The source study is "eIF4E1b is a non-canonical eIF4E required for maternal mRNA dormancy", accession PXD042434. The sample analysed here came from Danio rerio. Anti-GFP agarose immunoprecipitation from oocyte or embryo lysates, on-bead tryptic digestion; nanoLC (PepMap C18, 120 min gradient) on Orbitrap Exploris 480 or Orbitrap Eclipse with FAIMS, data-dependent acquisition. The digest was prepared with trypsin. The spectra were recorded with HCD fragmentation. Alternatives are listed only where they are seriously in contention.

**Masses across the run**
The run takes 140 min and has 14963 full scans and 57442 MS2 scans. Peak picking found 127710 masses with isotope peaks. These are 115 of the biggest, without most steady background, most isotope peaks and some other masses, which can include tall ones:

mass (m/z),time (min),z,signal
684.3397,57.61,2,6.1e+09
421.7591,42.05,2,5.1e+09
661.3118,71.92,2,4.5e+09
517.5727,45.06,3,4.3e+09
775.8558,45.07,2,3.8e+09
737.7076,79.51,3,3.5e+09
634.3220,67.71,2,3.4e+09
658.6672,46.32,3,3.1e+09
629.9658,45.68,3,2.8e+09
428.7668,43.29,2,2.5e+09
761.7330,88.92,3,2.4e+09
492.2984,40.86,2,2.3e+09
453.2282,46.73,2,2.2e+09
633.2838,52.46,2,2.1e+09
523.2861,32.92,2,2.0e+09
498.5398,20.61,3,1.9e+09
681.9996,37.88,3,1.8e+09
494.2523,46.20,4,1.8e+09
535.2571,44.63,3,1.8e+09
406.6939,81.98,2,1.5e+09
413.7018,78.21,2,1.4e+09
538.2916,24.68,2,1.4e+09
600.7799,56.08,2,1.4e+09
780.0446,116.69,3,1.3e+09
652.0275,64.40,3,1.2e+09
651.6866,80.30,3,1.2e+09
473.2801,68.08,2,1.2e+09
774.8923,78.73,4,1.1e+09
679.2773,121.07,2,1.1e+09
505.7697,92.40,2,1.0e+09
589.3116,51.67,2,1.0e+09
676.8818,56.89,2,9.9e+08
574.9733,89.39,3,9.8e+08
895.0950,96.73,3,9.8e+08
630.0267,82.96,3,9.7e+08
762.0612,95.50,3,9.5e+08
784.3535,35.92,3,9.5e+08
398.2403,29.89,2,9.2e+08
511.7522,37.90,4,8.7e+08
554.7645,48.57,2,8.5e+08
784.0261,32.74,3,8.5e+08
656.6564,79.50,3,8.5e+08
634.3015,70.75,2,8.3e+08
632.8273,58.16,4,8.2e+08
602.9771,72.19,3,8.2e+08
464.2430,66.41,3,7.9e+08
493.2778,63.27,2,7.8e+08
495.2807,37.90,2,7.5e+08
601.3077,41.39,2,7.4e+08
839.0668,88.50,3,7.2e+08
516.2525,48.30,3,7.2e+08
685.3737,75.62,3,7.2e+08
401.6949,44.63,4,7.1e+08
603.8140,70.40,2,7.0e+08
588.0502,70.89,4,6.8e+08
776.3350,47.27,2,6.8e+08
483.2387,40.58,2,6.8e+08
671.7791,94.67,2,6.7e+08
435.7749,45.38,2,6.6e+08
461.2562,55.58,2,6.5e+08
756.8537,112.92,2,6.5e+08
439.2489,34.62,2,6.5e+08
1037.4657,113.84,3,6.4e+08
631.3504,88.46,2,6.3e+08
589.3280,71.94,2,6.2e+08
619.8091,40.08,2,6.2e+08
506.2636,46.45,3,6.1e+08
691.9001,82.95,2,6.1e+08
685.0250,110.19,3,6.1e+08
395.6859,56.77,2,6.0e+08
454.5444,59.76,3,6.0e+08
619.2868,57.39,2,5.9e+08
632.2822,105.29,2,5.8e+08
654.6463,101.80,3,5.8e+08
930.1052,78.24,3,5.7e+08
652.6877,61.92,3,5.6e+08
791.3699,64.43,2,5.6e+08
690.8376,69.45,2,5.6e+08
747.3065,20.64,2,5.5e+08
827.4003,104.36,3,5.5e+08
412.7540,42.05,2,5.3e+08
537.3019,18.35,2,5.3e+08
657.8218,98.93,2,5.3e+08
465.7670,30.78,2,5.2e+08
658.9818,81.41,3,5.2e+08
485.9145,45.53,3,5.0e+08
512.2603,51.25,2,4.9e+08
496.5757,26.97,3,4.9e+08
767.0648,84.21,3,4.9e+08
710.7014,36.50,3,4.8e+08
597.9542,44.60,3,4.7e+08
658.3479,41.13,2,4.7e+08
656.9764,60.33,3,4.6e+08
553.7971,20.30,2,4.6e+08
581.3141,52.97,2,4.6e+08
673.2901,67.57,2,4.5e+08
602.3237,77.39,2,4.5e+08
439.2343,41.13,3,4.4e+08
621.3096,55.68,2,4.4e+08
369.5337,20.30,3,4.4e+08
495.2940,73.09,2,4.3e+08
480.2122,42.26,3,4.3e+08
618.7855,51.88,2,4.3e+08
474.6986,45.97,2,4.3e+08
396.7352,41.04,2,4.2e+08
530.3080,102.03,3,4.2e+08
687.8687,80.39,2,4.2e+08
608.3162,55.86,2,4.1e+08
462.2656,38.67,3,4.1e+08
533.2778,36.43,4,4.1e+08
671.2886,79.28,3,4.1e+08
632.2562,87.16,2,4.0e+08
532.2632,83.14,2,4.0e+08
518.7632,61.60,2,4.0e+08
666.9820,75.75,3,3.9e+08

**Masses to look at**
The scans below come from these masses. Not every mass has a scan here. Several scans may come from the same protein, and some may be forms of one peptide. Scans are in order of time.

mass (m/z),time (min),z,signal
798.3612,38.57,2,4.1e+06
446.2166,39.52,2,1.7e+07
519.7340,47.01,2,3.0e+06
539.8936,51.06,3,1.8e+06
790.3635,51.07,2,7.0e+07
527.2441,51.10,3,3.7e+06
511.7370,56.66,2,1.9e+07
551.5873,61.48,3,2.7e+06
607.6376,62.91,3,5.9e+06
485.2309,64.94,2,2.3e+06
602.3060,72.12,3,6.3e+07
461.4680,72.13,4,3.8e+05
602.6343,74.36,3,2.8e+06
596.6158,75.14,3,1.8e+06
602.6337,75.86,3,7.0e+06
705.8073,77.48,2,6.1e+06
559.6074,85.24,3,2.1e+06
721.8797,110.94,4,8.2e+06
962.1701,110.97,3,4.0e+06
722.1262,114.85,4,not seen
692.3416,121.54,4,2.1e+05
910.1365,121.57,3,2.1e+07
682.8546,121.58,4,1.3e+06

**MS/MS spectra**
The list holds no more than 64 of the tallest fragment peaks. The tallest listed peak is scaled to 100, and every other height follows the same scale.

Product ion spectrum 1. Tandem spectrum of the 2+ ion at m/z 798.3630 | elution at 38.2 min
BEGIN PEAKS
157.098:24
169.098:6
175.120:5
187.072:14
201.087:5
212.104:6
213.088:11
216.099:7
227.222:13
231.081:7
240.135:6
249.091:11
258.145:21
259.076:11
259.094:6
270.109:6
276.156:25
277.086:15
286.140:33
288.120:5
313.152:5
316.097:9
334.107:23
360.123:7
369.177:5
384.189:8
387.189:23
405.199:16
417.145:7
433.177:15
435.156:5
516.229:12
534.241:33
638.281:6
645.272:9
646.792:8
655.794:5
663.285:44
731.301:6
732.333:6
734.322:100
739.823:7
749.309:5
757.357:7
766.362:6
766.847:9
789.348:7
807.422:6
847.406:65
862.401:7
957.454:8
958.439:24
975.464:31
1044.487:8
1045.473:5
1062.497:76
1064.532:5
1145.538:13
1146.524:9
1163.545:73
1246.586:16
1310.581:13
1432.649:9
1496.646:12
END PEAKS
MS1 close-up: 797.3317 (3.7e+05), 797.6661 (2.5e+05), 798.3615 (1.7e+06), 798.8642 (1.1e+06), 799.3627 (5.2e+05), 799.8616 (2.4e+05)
Suggested sequence: VGEM[Oxidation]TSQLAEEEEK - 99%
Protein: Myosin-10 isoform X1 (myh10, A0A8M3BA62)
Fragment assignments:
157.098 b_2
187.072 int GE
201.087 int AE
216.099 int SQ
231.081 int M[Oxidation]T-H2O
249.091 int M[Oxidation]T
258.145 a_3
259.076 int EM[Oxidation]-H2O
259.094 int EE
276.156 y_2
277.086 int EM[Oxidation]
286.140 b_3
316.097 int GEM[Oxidation]-H2O
334.107 int GEM[Oxidation]
369.177 b_4-CH4SO
387.189 y_3-H2O
405.199 y_3
433.177 b_4
435.156 int GEM[Oxidation]T
516.229 y_4-H2O
534.241 y_4
645.272 y_5-H2O
646.792 y_11-H2O++
655.794 y_11++
663.285 y_5
731.301 b_7-H2O
734.322 y_6
739.823 y_13-H2O++
749.309 b_7
766.362 p-CH4SO++
789.348 p-H2O++
847.406 y_7
862.401 b_8
957.454 y_8-H2O
958.439 y_8-NH3
975.464 y_8
1045.473 y_9-NH3
1145.538 y_10-H2O
1146.524 y_10-NH3
1163.545 y_10
1246.586 y_11-CH4SO
1310.581 y_11
1432.649 y_13-CH4SO
1496.646 y_13

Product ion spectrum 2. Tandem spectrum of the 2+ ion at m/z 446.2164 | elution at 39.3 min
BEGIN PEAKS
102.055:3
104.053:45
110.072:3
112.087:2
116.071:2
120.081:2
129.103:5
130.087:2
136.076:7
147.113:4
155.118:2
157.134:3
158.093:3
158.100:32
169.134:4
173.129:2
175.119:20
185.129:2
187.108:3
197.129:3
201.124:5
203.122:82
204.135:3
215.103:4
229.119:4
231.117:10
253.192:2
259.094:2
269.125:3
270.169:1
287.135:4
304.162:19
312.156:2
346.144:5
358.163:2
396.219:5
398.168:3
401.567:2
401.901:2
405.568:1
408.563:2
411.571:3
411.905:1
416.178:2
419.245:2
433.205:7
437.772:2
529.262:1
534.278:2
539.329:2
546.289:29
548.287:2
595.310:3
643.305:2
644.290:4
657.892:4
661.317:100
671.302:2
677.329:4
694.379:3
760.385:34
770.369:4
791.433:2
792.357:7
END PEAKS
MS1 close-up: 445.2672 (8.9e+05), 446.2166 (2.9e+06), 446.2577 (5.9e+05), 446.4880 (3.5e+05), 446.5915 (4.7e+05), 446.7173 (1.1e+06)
Suggested sequence: MVDLEER - 99%
Protein: Myosin-10 isoform X1 (myh10, A0A8M3BA62)
Fragment assignments:
102.055 imm. E
104.053 imm. M
112.087 imm. R-NH3
158.093 y_1-NH3
175.119 y_1
187.108 int VD-CO
201.124 int DL-CO
203.122 a_2
215.103 int VD
229.119 int DL
231.117 b_2
259.094 int EE
287.135 y_2-NH3
304.162 y_2
346.144 b_3
358.163 int DLE
416.178 y_3-NH3
433.205 y_3
529.262 y_4-NH3
546.289 y_4
643.305 y_5-H2O
644.290 y_5-NH3
661.317 y_5
760.385 y_6

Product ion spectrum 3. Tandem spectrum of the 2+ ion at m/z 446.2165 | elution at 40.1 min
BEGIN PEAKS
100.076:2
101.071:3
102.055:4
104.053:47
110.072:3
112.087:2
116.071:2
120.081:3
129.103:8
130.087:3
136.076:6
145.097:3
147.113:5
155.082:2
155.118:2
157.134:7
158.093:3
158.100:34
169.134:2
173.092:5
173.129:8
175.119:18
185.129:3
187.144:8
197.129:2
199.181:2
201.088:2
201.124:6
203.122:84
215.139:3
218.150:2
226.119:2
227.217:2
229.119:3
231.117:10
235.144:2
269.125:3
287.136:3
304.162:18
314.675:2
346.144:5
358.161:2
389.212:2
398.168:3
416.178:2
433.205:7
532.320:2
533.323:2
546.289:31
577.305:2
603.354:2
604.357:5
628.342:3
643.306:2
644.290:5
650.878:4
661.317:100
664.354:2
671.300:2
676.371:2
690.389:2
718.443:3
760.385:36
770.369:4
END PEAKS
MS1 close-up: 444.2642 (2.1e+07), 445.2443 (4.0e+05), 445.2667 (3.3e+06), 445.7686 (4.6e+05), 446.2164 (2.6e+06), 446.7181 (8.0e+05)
Same precursor as scan 2. Recurring here: scan 2's b_2, b_3, y_1, y_2, y_3, y_4, y_5 and y_6.
Suggested sequence: MVDLEER - 99%
Protein: Myosin-10 isoform X1 (myh10, A0A8M3BA62)
Fragment assignments:
102.055 imm. E
104.053 imm. M
112.087 imm. R-NH3
158.093 y_1-NH3
175.119 y_1
201.124 int DL-CO
203.122 a_2
229.119 int DL
231.117 b_2
287.136 y_2-NH3
304.162 y_2
346.144 b_3
358.161 int DLE
416.178 y_3-NH3
433.205 y_3
546.289 y_4
643.306 y_5-H2O
644.290 y_5-NH3
661.317 y_5
760.385 y_6

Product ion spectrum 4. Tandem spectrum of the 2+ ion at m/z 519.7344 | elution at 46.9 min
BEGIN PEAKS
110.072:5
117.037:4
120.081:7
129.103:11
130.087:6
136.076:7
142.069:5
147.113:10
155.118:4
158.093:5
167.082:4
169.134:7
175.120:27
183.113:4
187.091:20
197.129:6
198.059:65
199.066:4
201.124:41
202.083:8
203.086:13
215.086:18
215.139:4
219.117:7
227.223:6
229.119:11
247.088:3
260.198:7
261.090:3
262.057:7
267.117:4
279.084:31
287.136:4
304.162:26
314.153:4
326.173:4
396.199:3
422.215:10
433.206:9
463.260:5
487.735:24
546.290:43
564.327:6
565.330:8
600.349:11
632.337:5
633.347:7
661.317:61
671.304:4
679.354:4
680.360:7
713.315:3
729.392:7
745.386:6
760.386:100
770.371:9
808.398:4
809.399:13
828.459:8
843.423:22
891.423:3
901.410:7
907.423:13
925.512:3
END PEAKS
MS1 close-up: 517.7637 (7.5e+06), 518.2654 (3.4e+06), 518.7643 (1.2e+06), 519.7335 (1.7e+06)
Against scan 3, this peptide measures about 147.04 Da heavier. The peaks in common include that scan's y_1, y_2, y_3, y_4, y_5 and y_6.
Suggested sequence: MM[Oxidation]VDLEER - 90%; or M[Oxidation]MVDLEER - 10%
The fragments leave the site open.
Protein: Myosin-10 isoform X1 (myh10, A0A8M3BA62)
Fragment assignments (top candidate):
158.093 y_1-NH3
175.120 y_1
215.086 b_2-CH4SO
279.084 b_2
287.136 y_2-NH3
304.162 y_2
314.153 b_3-CH4SO
433.206 y_3
487.735 p-CH4SO++
546.290 y_4
661.317 y_5
760.386 y_6
843.423 y_7-CH4SO
907.423 y_7

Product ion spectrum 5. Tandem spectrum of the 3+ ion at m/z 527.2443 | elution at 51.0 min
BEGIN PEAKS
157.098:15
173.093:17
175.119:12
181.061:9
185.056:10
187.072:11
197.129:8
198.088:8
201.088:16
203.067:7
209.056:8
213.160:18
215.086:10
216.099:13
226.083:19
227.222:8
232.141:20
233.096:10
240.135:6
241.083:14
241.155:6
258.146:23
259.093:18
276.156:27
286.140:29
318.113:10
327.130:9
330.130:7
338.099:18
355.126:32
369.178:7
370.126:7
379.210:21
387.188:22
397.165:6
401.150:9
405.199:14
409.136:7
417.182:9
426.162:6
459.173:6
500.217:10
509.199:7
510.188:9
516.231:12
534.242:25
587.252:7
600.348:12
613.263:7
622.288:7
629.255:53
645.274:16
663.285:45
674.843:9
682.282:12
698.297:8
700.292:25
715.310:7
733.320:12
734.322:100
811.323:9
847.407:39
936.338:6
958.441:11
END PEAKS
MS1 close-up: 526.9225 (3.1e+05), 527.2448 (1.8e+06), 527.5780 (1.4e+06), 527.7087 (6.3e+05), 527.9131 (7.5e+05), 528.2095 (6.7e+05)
Against scan 1, the neutral mass is about 16.00 Da lighter. Recurring here: scan 1's b_2, b_3, y_2, y_3, y_4, y_5, y_6 and y_7. Moved by the same mass: scan 1's b_4 to 417.182, b_7 to 733.320.
Suggested sequence: VGEMTSQLAEEEEK - 99%
Protein: Myosin-10 isoform X1 (myh10, A0A8M3BA62)
Fragment assignments:
157.098 b_2
173.093 int AE-CO
187.072 int GE
198.088 int SQ-H2O
201.088 int AE
215.086 int MT-H2O
216.099 int SQ
233.096 int MT
241.083 int EE-H2O
258.146 a_3
259.093 int EE
276.156 y_2
286.140 b_3
318.113 int GEM
330.130 int AEE
387.188 y_3-H2O
405.199 y_3
417.182 b_4
459.173 int AEEE
500.217 b_5-H2O
516.231 y_4-H2O
534.242 y_4
587.252 b_6-H2O
645.274 y_5-H2O
663.285 y_5
715.310 b_7-H2O
733.320 b_7
734.322 y_6
847.407 y_7
958.441 y_8-NH3

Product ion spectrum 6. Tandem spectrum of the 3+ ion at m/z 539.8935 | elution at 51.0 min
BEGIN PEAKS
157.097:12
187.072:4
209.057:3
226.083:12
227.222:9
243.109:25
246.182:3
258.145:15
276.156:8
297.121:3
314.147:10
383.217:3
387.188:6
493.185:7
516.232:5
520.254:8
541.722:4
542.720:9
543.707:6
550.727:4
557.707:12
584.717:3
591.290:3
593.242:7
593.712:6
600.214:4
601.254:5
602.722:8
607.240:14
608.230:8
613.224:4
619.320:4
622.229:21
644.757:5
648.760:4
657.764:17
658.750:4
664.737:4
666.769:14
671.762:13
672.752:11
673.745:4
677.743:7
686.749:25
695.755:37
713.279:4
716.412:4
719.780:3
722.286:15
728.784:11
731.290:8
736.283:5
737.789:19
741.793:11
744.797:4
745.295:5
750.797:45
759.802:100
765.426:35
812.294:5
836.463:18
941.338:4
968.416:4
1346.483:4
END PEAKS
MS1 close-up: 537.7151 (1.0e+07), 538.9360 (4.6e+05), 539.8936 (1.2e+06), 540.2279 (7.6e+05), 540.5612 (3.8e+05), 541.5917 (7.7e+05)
Suggested sequence: VGEMTSQLAEEEEK, carrying a calcium ion in place of two protons (+37.947 Da) at an undetermined site - 40%
Protein: Myosin-10 isoform X1 (myh10, A0A8M3BA62), if the peptide is right
Fragment assignments:
157.097 b_2
258.145 a_3
276.156 y_2
387.188 y_3-H2O
516.232 y_4-H2O
541.722 y_9-H2O++
550.727 y_9++
601.254 y_10++
657.764 y_11-H2O++
666.769 y_11++
722.286 y_12-H2O++
731.290 y_12++
750.797 y_13-H2O++
759.802 y_13++

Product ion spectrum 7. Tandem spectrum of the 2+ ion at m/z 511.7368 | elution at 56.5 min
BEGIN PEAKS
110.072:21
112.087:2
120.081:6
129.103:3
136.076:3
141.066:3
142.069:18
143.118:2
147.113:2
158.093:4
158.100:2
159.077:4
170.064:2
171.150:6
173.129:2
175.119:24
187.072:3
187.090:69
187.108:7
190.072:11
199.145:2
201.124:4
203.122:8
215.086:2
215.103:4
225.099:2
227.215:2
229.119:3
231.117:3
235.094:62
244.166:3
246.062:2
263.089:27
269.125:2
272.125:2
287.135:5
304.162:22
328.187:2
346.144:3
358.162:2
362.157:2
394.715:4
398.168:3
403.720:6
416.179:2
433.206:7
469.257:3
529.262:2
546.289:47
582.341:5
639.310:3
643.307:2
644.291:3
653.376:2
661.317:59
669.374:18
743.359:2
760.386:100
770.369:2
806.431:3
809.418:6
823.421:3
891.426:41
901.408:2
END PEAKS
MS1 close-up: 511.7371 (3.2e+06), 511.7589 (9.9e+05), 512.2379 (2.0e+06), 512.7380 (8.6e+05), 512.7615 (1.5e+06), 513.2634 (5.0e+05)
Compared with scan 4, this peptide measures about 16.00 Da lighter. Recurring here: that scan's y_1, y_2, y_3, y_4, y_5 and y_6. Shifted by that mass: that scan's b_2 to 263.089, y_7 to 891.426.
Suggested sequence: MMVDLEER - 99%
Protein: Myosin-10 isoform X1 (myh10, A0A8M3BA62)
Fragment assignments:
112.087 imm. R-NH3
158.093 y_1-NH3
175.119 y_1
187.108 int VD-CO
201.124 int DL-CO
203.122 int MV-CO
215.103 int VD
229.119 int DL
231.117 int MV
235.094 a_2
263.089 b_2
287.135 y_2-NH3
304.162 y_2
328.187 int VDL
346.144 int MVD
358.162 int DLE
362.157 b_3
416.179 y_3-NH3
433.206 y_3
529.262 y_4-NH3
546.289 y_4
643.307 y_5-H2O
644.291 y_5-NH3
661.317 y_5
743.359 y_6-NH3
760.386 y_6
891.426 y_7

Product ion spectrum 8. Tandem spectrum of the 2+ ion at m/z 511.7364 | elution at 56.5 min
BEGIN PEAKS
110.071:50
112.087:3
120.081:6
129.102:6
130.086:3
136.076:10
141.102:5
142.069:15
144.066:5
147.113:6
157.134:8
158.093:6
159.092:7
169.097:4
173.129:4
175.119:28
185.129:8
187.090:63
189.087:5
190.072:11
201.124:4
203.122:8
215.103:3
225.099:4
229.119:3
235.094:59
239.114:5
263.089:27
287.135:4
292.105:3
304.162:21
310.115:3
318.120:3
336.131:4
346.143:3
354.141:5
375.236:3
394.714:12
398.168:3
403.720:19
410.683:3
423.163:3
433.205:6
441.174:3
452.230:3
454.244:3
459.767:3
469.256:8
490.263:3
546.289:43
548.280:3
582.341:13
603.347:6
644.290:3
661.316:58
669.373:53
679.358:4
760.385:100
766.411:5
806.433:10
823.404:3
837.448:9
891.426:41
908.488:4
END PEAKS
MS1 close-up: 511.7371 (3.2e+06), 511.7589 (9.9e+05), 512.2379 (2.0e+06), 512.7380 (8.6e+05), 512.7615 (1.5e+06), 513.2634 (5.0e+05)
Same precursor as scan 7 and at about the same time. The peaks in common include scan 7's b_2, y_1, y_2, y_3, y_4, y_5, y_6 and y_7.
Suggested sequence: MMVDLEER - 99%
Protein: Myosin-10 isoform X1 (myh10, A0A8M3BA62)
Fragment assignments:
112.087 imm. R-NH3
158.093 y_1-NH3
175.119 y_1
201.124 int DL-CO
215.103 int VD
229.119 int DL
235.094 a_2
263.089 b_2
287.135 y_2-NH3
304.162 y_2
346.143 int MVD
433.205 y_3
546.289 y_4
644.290 y_5-NH3
661.316 y_5
760.385 y_6
891.426 y_7

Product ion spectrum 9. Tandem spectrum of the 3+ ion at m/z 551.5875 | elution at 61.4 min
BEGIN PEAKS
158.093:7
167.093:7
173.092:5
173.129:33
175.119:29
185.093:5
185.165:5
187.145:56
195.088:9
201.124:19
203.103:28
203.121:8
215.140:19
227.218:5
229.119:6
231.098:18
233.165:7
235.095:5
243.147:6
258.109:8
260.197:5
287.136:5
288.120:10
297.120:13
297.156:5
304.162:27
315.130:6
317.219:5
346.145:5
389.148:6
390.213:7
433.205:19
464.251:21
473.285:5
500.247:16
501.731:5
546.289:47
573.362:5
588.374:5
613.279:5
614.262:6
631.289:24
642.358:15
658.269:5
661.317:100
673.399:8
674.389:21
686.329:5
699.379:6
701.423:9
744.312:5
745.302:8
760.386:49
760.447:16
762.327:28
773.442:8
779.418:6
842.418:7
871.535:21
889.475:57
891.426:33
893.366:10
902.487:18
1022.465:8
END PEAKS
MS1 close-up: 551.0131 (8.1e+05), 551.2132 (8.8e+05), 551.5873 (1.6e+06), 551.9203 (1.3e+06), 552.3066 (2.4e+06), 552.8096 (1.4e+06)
Compared with scan 7, the neutral mass is about 630.28 Da heavier. Shared peaks include that scan's y_1, y_2, y_3, y_4, y_5, y_6 and y_7. Shifted by that mass: scan 7's b_2 to 893.366 (b_7 here).
Suggested sequence: NKQEMMMVDLEER - 99%
Protein: Myosin-10 isoform X1 (myh10, A0A8M3BA62)
Fragment assignments:
158.093 y_1-NH3
175.119 y_1
201.124 int DL-CO
229.119 int DL
243.147 b_2
258.109 int QE
287.136 y_2-NH3
304.162 y_2
346.145 int MVD
389.148 int QEM
433.205 y_3
500.247 b_4
546.289 y_4
613.279 b_5-H2O
614.262 b_5-NH3
631.289 b_5
661.317 y_5
744.312 b_6-H2O
745.302 b_6-NH3
760.386 y_6
762.327 b_6
891.426 y_7
893.366 b_7
1022.465 y_8

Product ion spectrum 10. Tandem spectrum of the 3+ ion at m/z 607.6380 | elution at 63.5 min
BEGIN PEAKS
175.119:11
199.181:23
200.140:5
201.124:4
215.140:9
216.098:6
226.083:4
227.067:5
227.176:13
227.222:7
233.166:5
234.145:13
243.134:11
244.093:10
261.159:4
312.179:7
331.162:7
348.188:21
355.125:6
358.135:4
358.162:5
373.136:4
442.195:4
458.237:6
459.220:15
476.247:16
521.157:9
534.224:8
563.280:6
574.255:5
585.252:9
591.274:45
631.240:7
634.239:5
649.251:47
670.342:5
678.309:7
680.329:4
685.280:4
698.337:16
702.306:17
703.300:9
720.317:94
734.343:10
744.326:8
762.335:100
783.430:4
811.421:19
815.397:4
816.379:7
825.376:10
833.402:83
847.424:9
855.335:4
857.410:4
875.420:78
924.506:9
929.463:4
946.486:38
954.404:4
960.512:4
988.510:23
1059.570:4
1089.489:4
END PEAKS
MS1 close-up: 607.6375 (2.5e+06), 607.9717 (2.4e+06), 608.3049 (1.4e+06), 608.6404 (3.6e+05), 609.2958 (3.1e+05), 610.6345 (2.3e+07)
Suggested sequence: KM[Oxidation]EEDILLLEDQNSK - 99%
Protein: Myosin-10 isoform X1 (myh10, A0A8M3BA62)
Fragment assignments:
199.181 int IL-CO
215.140 int LE-CO
216.098 int DQ-CO
227.176 int IL
234.145 y_2
243.134 int LE
244.093 int DQ
331.162 y_3-NH3
348.188 y_3
355.125 int EDQ-H2O
358.135 int DQN
358.162 int EDI
373.136 int EDQ
458.237 y_4-H2O
459.220 y_4-NH3
476.247 y_4
521.157 int M[Oxidation]EED
534.224 b_4
585.252 b_5-CH4SO
591.274 y_5
631.240 b_5-H2O
649.251 b_5
698.337 b_6-CH4SO
702.306 y_6-H2O
720.317 y_6
734.343 a_6
744.326 b_6-H2O
762.335 b_6
811.421 b_7-CH4SO
815.397 y_7-H2O
816.379 y_7-NH3
833.402 y_7
847.424 a_7
857.410 b_7-H2O
875.420 b_7
924.506 b_8-CH4SO
929.463 y_8-NH3
946.486 y_8
960.512 a_8
988.510 b_8
1059.570 y_9

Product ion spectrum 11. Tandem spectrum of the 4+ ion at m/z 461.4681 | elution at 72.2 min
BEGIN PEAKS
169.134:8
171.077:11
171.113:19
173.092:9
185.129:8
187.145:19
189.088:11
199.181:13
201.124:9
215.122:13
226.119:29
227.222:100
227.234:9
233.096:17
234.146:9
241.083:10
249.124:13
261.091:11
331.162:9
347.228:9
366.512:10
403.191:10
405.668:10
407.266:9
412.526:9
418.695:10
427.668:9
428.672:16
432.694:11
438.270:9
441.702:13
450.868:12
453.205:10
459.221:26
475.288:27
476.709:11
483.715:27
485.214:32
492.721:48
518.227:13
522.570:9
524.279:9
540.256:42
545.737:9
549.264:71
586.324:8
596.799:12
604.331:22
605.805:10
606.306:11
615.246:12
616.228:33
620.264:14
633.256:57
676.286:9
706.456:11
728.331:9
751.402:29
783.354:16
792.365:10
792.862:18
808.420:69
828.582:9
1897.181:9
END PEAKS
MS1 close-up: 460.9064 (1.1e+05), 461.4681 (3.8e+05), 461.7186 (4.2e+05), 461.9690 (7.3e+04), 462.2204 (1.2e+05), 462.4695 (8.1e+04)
Suggested sequence: KMEEDILLLEDQNSK with a calcium ion in place of two protons (+37.947 Da); the site is not settled - 40%
Protein: Myosin-10 isoform X1 (myh10, A0A8M3BA62), if the peptide is right
Fragment assignments:
234.146 y_2
331.162 y_3-NH3
427.668 y_7-NH3++
459.221 y_4-NH3
483.715 y_8-H2O++
492.721 y_8++
518.227 b_4
540.256 y_9-H2O++
549.264 y_9++
596.799 y_10-H2O++
605.805 y_10++
606.306 y_10++ isotope
615.246 b_5-H2O
616.228 b_5-NH3
633.256 b_5
728.331 b_6-H2O
783.354 y_13-H2O++
792.365 y_13++
792.862 y_13++ isotope

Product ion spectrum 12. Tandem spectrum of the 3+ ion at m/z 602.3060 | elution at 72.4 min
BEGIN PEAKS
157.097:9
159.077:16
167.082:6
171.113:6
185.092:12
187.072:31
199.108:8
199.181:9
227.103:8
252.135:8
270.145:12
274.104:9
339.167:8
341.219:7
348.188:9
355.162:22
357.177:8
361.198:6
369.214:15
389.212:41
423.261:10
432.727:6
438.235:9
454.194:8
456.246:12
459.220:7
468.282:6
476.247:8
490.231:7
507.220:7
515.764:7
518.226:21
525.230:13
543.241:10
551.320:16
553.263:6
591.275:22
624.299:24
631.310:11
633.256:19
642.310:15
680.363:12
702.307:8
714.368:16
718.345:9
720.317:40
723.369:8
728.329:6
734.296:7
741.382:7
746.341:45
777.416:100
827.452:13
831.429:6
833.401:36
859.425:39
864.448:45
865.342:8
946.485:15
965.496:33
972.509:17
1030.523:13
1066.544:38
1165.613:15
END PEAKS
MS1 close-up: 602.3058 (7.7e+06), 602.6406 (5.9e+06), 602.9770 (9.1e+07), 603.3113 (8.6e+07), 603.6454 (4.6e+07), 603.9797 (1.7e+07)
Relative to scan 10, this peptide measures about 16.00 Da lighter. The peaks in common include that scan's y_3, y_4, y_5, y_6, y_7 and y_8. Moved by the same mass: that scan's b_4 to 518.226, b_5 to 633.256, b_6 to 746.341, b_7 to 859.425, b_8 to 972.509.
Suggested sequence: KMEEDILLLEDQNSK - 99%
Protein: Myosin-10 isoform X1 (myh10, A0A8M3BA62)
Fragment assignments:
348.188 y_3
459.220 y_4-NH3
476.247 y_4
490.231 a_4
518.226 b_4
591.275 y_5
633.256 b_5
702.307 y_6-H2O
718.345 a_6
720.317 y_6
728.329 b_6-H2O
746.341 b_6
831.429 a_7
833.401 y_7
859.425 b_7
946.485 y_8
972.509 b_8
Looks chimeric with: ADSPTAVVTTSPEQYIK (3+), giving b_2 187.072, b_3 274.104, y_3 423.261, b_6 543.241, y_4 551.320, b_7 642.310, y_5 680.363, b_8 741.382, y_6 777.416, y_7 864.448, y_8 965.496, y_9 1066.544, y_10 1165.613

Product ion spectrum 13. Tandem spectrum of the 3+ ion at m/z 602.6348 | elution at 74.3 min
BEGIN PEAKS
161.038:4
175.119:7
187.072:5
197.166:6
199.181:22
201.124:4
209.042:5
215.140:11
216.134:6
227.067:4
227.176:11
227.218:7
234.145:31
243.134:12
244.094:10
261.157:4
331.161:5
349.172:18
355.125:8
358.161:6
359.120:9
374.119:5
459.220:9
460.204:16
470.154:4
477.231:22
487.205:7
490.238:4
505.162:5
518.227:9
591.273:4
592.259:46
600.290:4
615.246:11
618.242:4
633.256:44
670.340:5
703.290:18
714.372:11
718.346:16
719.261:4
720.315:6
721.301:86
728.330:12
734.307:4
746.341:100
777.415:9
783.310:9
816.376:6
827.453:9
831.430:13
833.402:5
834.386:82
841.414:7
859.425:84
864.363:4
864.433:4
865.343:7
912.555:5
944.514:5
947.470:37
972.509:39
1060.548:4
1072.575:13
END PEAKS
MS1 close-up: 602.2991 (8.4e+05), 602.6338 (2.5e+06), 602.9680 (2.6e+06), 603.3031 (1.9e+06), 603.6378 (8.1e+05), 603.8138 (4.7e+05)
Relative to scan 12, the neutral mass is about 0.99 Da heavier. The peaks in common include that scan's b_4, b_5, b_6, b_7 and b_8. Moved by the same mass: scan 12's y_3 to 349.172, y_4 to 477.231, y_5 to 592.259, y_6 to 721.301, y_7 to 834.386.
Suggested sequence: KMEEDILLLEDQN[Deamidated]SK - 98%
Protein: Myosin-10 isoform X1 (myh10, A0A8M3BA62)
Fragment assignments:
199.181 int IL-CO
215.140 int LE-CO
216.134 y_2-H2O
227.176 int IL
234.145 y_2
243.134 int LE
244.094 int DQ
331.161 y_3-H2O
349.172 y_3
358.161 int EDI
359.120 int DQN[Deamidated]
374.119 int EED
459.220 y_4-H2O
460.204 y_4-NH3
477.231 y_4
487.205 int EEDI
505.162 int MEED
518.227 b_4
592.259 y_5
615.246 b_5-H2O
633.256 b_5
703.290 y_6-H2O
718.346 a_6
721.301 y_6
728.330 b_6-H2O
746.341 b_6
816.376 y_7-H2O
831.430 a_7
834.386 y_7
841.414 b_7-H2O
859.425 b_7
944.514 a_8
947.470 y_8
972.509 b_8
1060.548 y_9

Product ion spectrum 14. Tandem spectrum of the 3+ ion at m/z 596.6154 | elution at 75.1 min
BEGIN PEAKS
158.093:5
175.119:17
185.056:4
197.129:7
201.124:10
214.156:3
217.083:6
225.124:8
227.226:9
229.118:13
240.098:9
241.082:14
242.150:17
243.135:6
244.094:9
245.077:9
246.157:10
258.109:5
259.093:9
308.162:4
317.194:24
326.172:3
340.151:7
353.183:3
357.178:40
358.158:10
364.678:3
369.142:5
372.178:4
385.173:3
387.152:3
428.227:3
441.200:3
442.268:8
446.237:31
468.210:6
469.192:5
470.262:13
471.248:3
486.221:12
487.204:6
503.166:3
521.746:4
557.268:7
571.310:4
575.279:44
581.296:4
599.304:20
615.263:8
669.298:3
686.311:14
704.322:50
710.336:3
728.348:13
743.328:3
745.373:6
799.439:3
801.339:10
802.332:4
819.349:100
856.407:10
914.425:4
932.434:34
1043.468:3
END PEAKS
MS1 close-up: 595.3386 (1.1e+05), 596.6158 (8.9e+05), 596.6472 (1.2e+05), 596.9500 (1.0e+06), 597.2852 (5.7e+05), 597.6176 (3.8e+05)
Suggested sequence: IQDLEEQLDEEEAAR - 99%
Protein: Myosin-10 isoform X1 (myh10, A0A8M3BA62)
Fragment assignments:
158.093 y_1-NH3
175.119 y_1
201.124 int DL-CO
214.156 a_2
217.083 int DE-CO
225.124 b_2-NH3
229.118 int DL
240.098 int EQ-H2O
241.082 int EE-H2O
242.150 b_2
243.135 int LE
244.094 int QD
245.077 int DE
246.157 y_2
258.109 int EQ
259.093 int EE
317.194 y_3
340.151 b_3-NH3
357.178 b_3
369.142 int EEQ-H2O
372.178 int LEE
387.152 int EEQ
428.227 y_4-H2O
442.268 a_4
446.237 y_4
470.262 b_4
486.221 int QDLE
487.204 int DLEE
503.166 int DEEE
521.746 y_9-H2O++
557.268 y_5-H2O
571.310 a_5
575.279 y_5
581.296 b_5-H2O
599.304 b_5
686.311 y_6-H2O
704.322 y_6
710.336 b_6-H2O
728.348 b_6
801.339 y_7-H2O
819.349 y_7
856.407 b_7
914.425 y_8-H2O
932.434 y_8
1043.468 y_9-NH3

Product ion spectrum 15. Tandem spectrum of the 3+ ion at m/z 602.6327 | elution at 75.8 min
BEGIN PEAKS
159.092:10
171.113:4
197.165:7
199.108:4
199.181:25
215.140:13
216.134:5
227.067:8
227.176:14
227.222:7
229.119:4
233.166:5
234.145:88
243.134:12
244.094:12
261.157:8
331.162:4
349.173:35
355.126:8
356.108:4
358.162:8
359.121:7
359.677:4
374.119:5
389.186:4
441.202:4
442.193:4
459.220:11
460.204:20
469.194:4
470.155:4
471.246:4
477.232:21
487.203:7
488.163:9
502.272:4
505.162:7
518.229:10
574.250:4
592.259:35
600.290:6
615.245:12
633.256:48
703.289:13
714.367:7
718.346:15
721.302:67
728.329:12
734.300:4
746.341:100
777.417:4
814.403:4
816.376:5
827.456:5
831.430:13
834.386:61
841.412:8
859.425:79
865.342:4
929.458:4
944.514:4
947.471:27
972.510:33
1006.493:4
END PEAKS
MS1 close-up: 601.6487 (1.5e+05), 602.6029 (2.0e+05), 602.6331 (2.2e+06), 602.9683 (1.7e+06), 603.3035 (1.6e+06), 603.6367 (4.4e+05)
Same precursor as scan 13. The peaks in common include that scan's b_8, y_2, y_3, y_4, y_5, y_6, y_7 and y_8.
Suggested sequence: KMEEDILLLEDQN[Deamidated]SK - 99%
Protein: Myosin-10 isoform X1 (myh10, A0A8M3BA62)
Fragment assignments:
199.181 int IL-CO
215.140 int LE-CO
216.134 y_2-H2O
227.176 int IL
229.119 int DI
234.145 y_2
243.134 int LE
244.094 int DQ
331.162 y_3-H2O
349.173 y_3
356.108 int EED-H2O
358.162 int EDI
359.121 int DQN[Deamidated]
374.119 int EED
389.186 b_3
459.220 y_4-H2O
460.204 y_4-NH3
471.246 int EDIL
477.232 y_4
487.203 int EEDI
488.163 int EDQN[Deamidated]
505.162 int MEED
518.229 b_4
574.250 y_5-H2O
592.259 y_5
615.245 b_5-H2O
633.256 b_5
703.289 y_6-H2O
718.346 a_6
721.302 y_6
728.329 b_6-H2O
746.341 b_6
816.376 y_7-H2O
831.430 a_7
834.386 y_7
841.412 b_7-H2O
859.425 b_7
929.458 y_8-H2O
944.514 a_8
947.471 y_8
972.510 b_8

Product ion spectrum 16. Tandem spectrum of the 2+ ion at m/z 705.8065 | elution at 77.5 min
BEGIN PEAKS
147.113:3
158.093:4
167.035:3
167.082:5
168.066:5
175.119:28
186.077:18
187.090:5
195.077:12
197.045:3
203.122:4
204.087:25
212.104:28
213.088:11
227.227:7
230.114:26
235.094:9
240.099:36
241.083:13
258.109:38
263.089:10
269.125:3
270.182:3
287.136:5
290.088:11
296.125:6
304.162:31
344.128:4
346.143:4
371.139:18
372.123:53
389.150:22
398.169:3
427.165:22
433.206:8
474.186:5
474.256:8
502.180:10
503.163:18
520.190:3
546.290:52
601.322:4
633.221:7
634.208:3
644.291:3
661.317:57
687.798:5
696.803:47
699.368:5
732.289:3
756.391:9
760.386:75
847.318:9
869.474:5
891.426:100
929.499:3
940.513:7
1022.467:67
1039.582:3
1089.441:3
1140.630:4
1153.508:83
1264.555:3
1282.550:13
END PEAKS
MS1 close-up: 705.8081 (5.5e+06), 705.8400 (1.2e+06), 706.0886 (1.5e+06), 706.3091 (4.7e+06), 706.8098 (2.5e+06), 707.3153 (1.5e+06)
Relative to scan 9, the neutral mass is about 242.14 Da lighter. Recurring here: that scan's y_1, y_2, y_3, y_4, y_5, y_6, y_7 and y_8. Shifted by that mass: that scan's b_4 to 258.109 (b_2 here), b_5 to 389.150 (b_3 here), b_6 to 520.190 (b_4 here).
Suggested sequence: QEMMMVDLEER - 99%
Protein: Myosin-10 isoform X1 (myh10, A0A8M3BA62)
Fragment assignments:
158.093 y_1-NH3
175.119 y_1
230.114 a_2
235.094 int MM-CO
240.099 b_2-H2O
241.083 b_2-NH3
258.109 b_2
263.089 int MM
287.136 y_2-NH3
304.162 y_2
346.143 int MVD
371.139 b_3-H2O
372.123 b_3-NH3
389.150 b_3
433.206 y_3
502.180 b_4-H2O
503.163 b_4-NH3
520.190 b_4
546.290 y_4
633.221 b_5-H2O
634.208 b_5-NH3
644.291 y_5-NH3
661.317 y_5
696.803 p-H2O++
732.289 b_6-H2O
760.386 y_6
847.318 b_7-H2O
891.426 y_7
1022.467 y_8
1089.441 b_9-H2O
1153.508 y_9
1282.550 y_10

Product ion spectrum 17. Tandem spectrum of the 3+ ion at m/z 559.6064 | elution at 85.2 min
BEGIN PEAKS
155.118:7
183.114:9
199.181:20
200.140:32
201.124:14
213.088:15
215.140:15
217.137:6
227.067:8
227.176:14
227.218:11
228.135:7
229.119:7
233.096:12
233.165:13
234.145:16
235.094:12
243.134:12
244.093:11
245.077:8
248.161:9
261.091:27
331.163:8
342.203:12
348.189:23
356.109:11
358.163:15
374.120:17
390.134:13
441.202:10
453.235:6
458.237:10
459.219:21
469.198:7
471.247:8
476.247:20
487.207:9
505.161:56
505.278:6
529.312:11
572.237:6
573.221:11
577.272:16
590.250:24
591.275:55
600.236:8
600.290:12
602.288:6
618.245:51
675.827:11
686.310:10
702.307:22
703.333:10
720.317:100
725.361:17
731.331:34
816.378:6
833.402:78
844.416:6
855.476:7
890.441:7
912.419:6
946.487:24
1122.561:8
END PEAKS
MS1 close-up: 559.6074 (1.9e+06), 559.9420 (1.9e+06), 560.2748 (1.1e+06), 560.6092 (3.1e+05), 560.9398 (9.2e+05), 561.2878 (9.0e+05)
Against scan 12, this peptide measures about 128.10 Da lighter. The peaks in common include scan 12's y_3, y_4, y_5, y_6, y_7 and y_8. Shifted by that mass: that scan's b_4 to 390.134 (b_3 here), b_5 to 505.161 (b_4 here), b_6 to 618.245 (b_5 here), b_7 to 731.331 (b_6 here), b_8 to 844.416 (b_7 here).
Suggested sequence: MEEDILLLEDQNSK - 99%
Protein: Myosin-10 isoform X1 (myh10, A0A8M3BA62)
Fragment assignments:
199.181 int IL-CO
201.124 int DI-CO
215.140 int LE-CO
227.067 int ED-H2O
227.176 int IL
229.119 int DI
233.096 a_2
234.145 y_2
243.134 int LE
244.093 int DQ
245.077 int ED
261.091 b_2
331.163 y_3-NH3
342.203 int DIL
348.189 y_3
356.109 int EED-H2O
358.163 int EDI
374.120 int EED
390.134 b_3
458.237 y_4-H2O
459.219 y_4-NH3
471.247 int EDIL
476.247 y_4
487.207 int EEDI
505.161 b_4
590.250 a_5
591.275 y_5
600.236 b_5-H2O
618.245 b_5
702.307 y_6-H2O
703.333 a_6
720.317 y_6
731.331 b_6
816.378 y_7-NH3
833.402 y_7
844.416 b_7
946.487 y_8

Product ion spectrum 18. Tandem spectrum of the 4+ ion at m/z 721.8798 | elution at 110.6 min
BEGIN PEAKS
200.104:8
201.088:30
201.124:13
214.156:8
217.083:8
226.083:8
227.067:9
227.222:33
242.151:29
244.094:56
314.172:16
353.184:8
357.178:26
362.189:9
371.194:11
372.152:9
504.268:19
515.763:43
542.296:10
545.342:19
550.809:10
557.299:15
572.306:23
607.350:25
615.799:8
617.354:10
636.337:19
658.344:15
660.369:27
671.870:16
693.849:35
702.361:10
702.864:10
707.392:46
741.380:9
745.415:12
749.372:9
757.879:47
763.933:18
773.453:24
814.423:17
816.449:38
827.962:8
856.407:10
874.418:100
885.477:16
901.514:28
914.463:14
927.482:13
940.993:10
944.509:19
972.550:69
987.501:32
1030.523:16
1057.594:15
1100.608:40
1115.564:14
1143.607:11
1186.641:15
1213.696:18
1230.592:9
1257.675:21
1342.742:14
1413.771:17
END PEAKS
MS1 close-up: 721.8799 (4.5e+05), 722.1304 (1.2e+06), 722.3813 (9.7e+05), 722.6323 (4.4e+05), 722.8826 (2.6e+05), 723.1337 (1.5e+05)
Suggested sequence: unidentified

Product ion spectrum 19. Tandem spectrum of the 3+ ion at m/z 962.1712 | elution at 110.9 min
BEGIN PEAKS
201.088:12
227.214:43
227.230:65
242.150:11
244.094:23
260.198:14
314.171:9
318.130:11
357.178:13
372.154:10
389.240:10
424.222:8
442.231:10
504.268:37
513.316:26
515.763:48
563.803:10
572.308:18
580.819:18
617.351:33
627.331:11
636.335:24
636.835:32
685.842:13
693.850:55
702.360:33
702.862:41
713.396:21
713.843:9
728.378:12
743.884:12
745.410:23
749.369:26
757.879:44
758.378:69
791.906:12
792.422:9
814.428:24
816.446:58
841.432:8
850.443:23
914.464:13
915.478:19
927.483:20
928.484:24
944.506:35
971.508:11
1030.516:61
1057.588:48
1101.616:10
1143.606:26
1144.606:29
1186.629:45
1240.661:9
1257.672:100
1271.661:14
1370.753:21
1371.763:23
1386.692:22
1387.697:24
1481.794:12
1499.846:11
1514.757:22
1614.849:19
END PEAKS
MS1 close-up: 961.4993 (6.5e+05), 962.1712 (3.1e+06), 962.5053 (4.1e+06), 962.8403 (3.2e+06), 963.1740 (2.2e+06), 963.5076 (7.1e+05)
Suggested sequence: RKLDAETTDLQDQIAELQAQIDELK - 99%
Protein: Myosin-10 isoform X1 (myh10, A0A8M3BA62)
Fragment assignments:
201.088 int AE
242.150 int LQ
244.094 int QD
260.198 y_2
314.171 int IAE
318.130 int TTD
357.178 int DLQ
372.154 int QDQ
389.240 y_3
442.231 int QIAE
504.268 y_4
513.316 b_4
515.763 b_9++
572.308 b_10++
617.351 y_5
627.331 b_11-H2O++
636.335 b_11++
636.835 b_11++ isotope
693.850 b_12++
713.396 b_6
728.378 y_6-NH3
745.410 y_6
749.369 b_13-NH3++
757.879 b_13++
758.378 b_13++ isotope
816.446 y_7
841.432 b_15-NH3++
914.464 b_16++
927.483 y_8-NH3
944.506 y_8
1030.516 b_9
1057.588 y_9
1143.606 b_10
1144.606 b_10 isotope
1186.629 y_10
1240.661 y_11-NH3
1257.672 y_11
1271.661 b_11
1370.753 y_12
1371.763 y_12 isotope
1386.692 b_12
1387.697 b_12 isotope
1481.794 y_13-NH3
1514.757 b_13

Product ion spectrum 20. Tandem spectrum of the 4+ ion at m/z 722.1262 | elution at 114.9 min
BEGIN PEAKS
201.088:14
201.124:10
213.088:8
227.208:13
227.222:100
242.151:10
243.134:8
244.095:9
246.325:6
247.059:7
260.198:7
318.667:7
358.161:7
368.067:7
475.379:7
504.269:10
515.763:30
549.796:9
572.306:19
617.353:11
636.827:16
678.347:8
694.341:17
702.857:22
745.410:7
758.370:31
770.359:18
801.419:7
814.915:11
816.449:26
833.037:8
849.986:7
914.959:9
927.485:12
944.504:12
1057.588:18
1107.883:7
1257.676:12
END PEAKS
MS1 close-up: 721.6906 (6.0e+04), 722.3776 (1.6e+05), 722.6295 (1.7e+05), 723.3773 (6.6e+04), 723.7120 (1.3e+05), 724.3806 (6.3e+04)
Compared with scan 19, this peptide measures about 0.98 Da heavier. The peaks in common include scan 19's y_2, y_4, y_5, y_6, y_7, y_8, y_9 and y_11. Moved by the same mass, divided by the ion's charge: that scan's b_11++ to 636.827, b_12++ to 694.341, b_13++ to 758.370, b_16++ to 914.959.
Suggested sequence: RKLDAETTDLQ[Deamidated]DQIAELQAQIDELK - 98%
Protein: Myosin-10 isoform X1 (myh10, A0A8M3BA62)
Fragment assignments:
201.088 int AE
242.151 int QI
243.134 int LQ[Deamidated]
244.095 int DQ
260.198 y_2
358.161 int DLQ[Deamidated]
504.269 y_4
515.763 b_9++
572.306 b_10++
617.353 y_5
636.827 b_11++
694.341 b_12++
745.410 y_6
758.370 b_13++
814.915 b_14++
816.449 y_7
914.959 b_16++
927.485 y_8-NH3
944.504 y_8
1057.588 y_9
1257.676 y_11

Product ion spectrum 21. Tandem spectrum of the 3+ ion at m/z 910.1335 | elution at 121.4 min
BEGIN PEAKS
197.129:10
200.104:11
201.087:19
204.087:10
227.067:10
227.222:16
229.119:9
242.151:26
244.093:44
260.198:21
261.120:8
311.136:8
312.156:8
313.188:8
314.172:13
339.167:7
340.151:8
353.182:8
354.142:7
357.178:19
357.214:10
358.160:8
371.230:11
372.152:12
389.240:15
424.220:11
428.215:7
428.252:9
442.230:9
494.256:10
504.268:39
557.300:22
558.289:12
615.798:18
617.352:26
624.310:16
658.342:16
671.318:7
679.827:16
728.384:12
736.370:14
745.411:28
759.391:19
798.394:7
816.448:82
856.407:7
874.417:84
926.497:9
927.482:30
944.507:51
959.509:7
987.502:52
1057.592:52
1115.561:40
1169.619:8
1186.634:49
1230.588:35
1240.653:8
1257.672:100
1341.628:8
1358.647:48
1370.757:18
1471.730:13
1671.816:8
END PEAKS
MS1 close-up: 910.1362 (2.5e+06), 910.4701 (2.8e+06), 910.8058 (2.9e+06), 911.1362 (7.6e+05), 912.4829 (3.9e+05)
Relative to scan 19, this peptide measures about 156.11 Da lighter. The peaks in common include that scan's y_5, y_6, y_7, y_8, y_9, y_10, y_11 and y_12. Moved by the same mass, divided by the ion's charge: scan 19's b_9 to 874.417 (b_8 here), b_10 to 987.502 (b_9 here), b_10++ to 494.256 (b_9++ here), b_11 to 1115.561 (b_10 here), b_11++ to 558.289 (b_10++ here).
Suggested sequence: KLDAETTDLQDQIAELQAQIDELK - 99%
Protein: Myosin-10 isoform X1 (myh10, A0A8M3BA62)
Fragment assignments:
200.104 int QA
201.087 int AE
229.119 int LD
242.151 int LQ
244.093 int QD
260.198 y_2
313.188 int QIA
314.172 int IAE
340.151 int IDE-H2O
357.178 int DLQ
357.214 b_3
358.160 int IDE
371.230 y_3-H2O
372.152 int QDQ
389.240 y_3
428.215 int DQIA
428.252 b_4
442.230 int QIAE
494.256 b_9++
504.268 y_4
557.300 b_5
558.289 b_10++
615.798 b_11++
617.352 y_5
658.342 b_6
671.318 b_12-NH3++
679.827 b_12++
728.384 y_6-NH3
736.370 b_13++
745.411 y_6
759.391 b_7
816.448 y_7
856.407 b_8-H2O
874.417 b_8
926.497 y_8-H2O
927.482 y_8-NH3
944.507 y_8
959.509 a_9
987.502 b_9
1057.592 y_9
1115.561 b_10
1186.634 y_10
1230.588 b_11
1240.653 y_11-NH3
1257.672 y_11
1341.628 b_12-NH3
1358.647 b_12
1370.757 y_12
1471.730 b_13
1671.816 b_15

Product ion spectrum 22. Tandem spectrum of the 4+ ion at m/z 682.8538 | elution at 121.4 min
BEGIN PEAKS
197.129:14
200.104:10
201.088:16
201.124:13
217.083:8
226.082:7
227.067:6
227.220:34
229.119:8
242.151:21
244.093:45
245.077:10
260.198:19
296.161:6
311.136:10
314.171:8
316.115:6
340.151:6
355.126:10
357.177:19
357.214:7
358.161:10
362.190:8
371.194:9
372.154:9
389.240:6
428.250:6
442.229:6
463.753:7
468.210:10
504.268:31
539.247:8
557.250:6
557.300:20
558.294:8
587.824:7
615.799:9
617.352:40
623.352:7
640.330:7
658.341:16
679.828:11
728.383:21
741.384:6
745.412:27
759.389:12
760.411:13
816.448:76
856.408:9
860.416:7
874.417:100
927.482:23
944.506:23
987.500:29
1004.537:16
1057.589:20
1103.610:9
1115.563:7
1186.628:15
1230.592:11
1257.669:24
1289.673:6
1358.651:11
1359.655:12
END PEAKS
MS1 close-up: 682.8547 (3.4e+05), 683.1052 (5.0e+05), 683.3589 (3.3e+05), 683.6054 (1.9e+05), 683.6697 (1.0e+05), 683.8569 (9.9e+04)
The same neutral mass as scan 21, at another charge and at about the same time. Shared peaks include scan 21's y_4, y_5, y_6, y_7, y_8, y_9, y_10 and y_11.
Suggested sequence: KLDAETTDLQDQIAELQAQIDELK - 99%
Protein: Myosin-10 isoform X1 (myh10, A0A8M3BA62)
Fragment assignments:
200.104 int QA
201.088 int AE
201.124 int LD-CO
217.083 int TD
227.067 int DE-H2O
229.119 int LD
242.151 int LQ
244.093 int QD
245.077 int DE
260.198 y_2
296.161 int IAE-H2O
314.171 int IAE
316.115 int DAE
340.151 int IDE-H2O
357.177 int DLQ
357.214 b_3
358.161 int IDE
371.194 b_7-H2O++
372.154 int QDQ
389.240 y_3
428.250 b_4
442.229 int QIAE
463.753 y_8-H2O++
504.268 y_4
557.300 b_5
615.799 b_11++
617.352 y_5
640.330 b_6-H2O
658.341 b_6
679.828 b_12++
728.383 y_6-NH3
741.384 b_7-H2O
745.412 y_6
759.389 b_7
816.448 y_7
856.408 b_8-H2O
874.417 b_8
927.482 y_8-NH3
944.506 y_8
987.500 b_9
1057.589 y_9
1115.563 b_10
1186.628 y_10
1230.592 b_11
1257.669 y_11
1358.651 b_12
1359.655 b_12 isotope

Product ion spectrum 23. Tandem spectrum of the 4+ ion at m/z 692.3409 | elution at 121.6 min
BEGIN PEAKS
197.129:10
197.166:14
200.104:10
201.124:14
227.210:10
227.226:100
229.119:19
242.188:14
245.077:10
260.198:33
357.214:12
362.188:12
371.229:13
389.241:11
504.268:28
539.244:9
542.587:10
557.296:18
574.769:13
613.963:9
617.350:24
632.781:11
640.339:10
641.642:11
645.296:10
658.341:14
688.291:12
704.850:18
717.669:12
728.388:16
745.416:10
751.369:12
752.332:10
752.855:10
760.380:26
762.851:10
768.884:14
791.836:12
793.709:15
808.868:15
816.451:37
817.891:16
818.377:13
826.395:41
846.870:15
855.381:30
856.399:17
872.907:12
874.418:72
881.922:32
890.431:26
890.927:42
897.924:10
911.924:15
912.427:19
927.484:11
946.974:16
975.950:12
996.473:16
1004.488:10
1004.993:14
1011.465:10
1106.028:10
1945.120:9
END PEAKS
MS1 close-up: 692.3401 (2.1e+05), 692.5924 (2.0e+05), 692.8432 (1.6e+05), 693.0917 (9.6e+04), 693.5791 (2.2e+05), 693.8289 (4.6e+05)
Compared with scan 22, this peptide measures about 37.95 Da heavier. The peaks in common include scan 22's b_6, b_8, y_2, y_3, y_4, y_5, y_6 and y_7.
Suggested sequence: KLDAETTDLQDQIAELQAQIDELK and a calcium ion in place of two protons (+37.947 Da), position not fixed by the fragments - 90%
Protein: Myosin-10 isoform X1 (myh10, A0A8M3BA62)
Fragment assignments:
200.104 int QA
201.124 int LD-CO
229.119 int LD
242.188 b_2
245.077 int DE
260.198 y_2
357.214 b_3
371.229 y_3-H2O
389.241 y_3
504.268 y_4
557.296 b_5
617.350 y_5
640.339 b_6-H2O
658.341 b_6
704.850 y_12++
728.388 y_6-NH3
745.416 y_6
760.380 y_13-NH3++
768.884 y_13++
816.451 y_7
817.891 y_14-NH3++
826.395 y_14++
846.870 b_15-NH3++
855.381 b_15++
856.399 b_8-H2O
874.418 b_8
881.922 y_15-NH3++
890.431 y_15++
890.927 y_15++ isotope
911.924 b_16++
912.427 b_16++ isotope
927.484 y_8-NH3
946.974 y_16++
975.950 b_17++
1004.488 y_17++
1004.993 y_17++ isotope
1011.465 b_18++

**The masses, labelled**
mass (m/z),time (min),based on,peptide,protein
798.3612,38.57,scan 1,VGEM[Oxidation]TSQLAEEEEK,myh10
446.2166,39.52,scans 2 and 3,MVDLEER,myh10
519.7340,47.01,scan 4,MM[Oxidation]VDLEER (site uncertain),myh10
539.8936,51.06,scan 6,"VGEMTSQLAEEEEK plus a calcium ion in place of two protons (+37.947 Da), site not determined (only a guess)","myh10, if the peptide is right"
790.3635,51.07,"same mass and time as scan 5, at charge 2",VGEMTSQLAEEEEK,myh10
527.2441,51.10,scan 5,VGEMTSQLAEEEEK,myh10
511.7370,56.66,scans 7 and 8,MMVDLEER,myh10
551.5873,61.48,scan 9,NKQEMMMVDLEER,myh10
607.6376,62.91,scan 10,KM[Oxidation]EEDILLLEDQNSK,myh10
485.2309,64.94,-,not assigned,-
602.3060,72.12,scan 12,KMEEDILLLEDQNSK,myh10
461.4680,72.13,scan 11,"KMEEDILLLEDQNSK and a calcium ion in place of two protons (+37.947 Da), position not fixed by the fragments (only a guess)","myh10, if the peptide is right"
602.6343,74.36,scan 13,KMEEDILLLEDQN[Deamidated]SK,myh10
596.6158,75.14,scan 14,IQDLEEQLDEEEAAR,myh10
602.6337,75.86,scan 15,KMEEDILLLEDQN[Deamidated]SK,myh10
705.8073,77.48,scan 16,QEMMMVDLEER,myh10
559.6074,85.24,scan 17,MEEDILLLEDQNSK,myh10
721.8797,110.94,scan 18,not assigned,-
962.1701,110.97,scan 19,RKLDAETTDLQDQIAELQAQIDELK,myh10
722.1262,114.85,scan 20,RKLDAETTDLQ[Deamidated]DQIAELQAQIDELK,myh10
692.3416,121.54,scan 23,KLDAETTDLQDQIAELQAQIDELK + a calcium ion in place of two protons (+37.947 Da) (site open),myh10
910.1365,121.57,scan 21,KLDAETTDLQDQIAELQAQIDELK,myh10
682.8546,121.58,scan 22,KLDAETTDLQDQIAELQAQIDELK,myh10

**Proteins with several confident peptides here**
- Scans 1, 2, 3, 4, 5, 7, 8, 9, 10, 12, 13, 14, 15, 16, 17, 19, 20, 21, 22 and 23: 10 peptides of Myosin-10 isoform X1 (myh10, A0A8M3BA62). These scans cover residues 993-1007, 1023-1037, 1049-1062, 1071-1083 and 1099-1123 of its 2014 residues. Scans 6 and 11 may belong here too.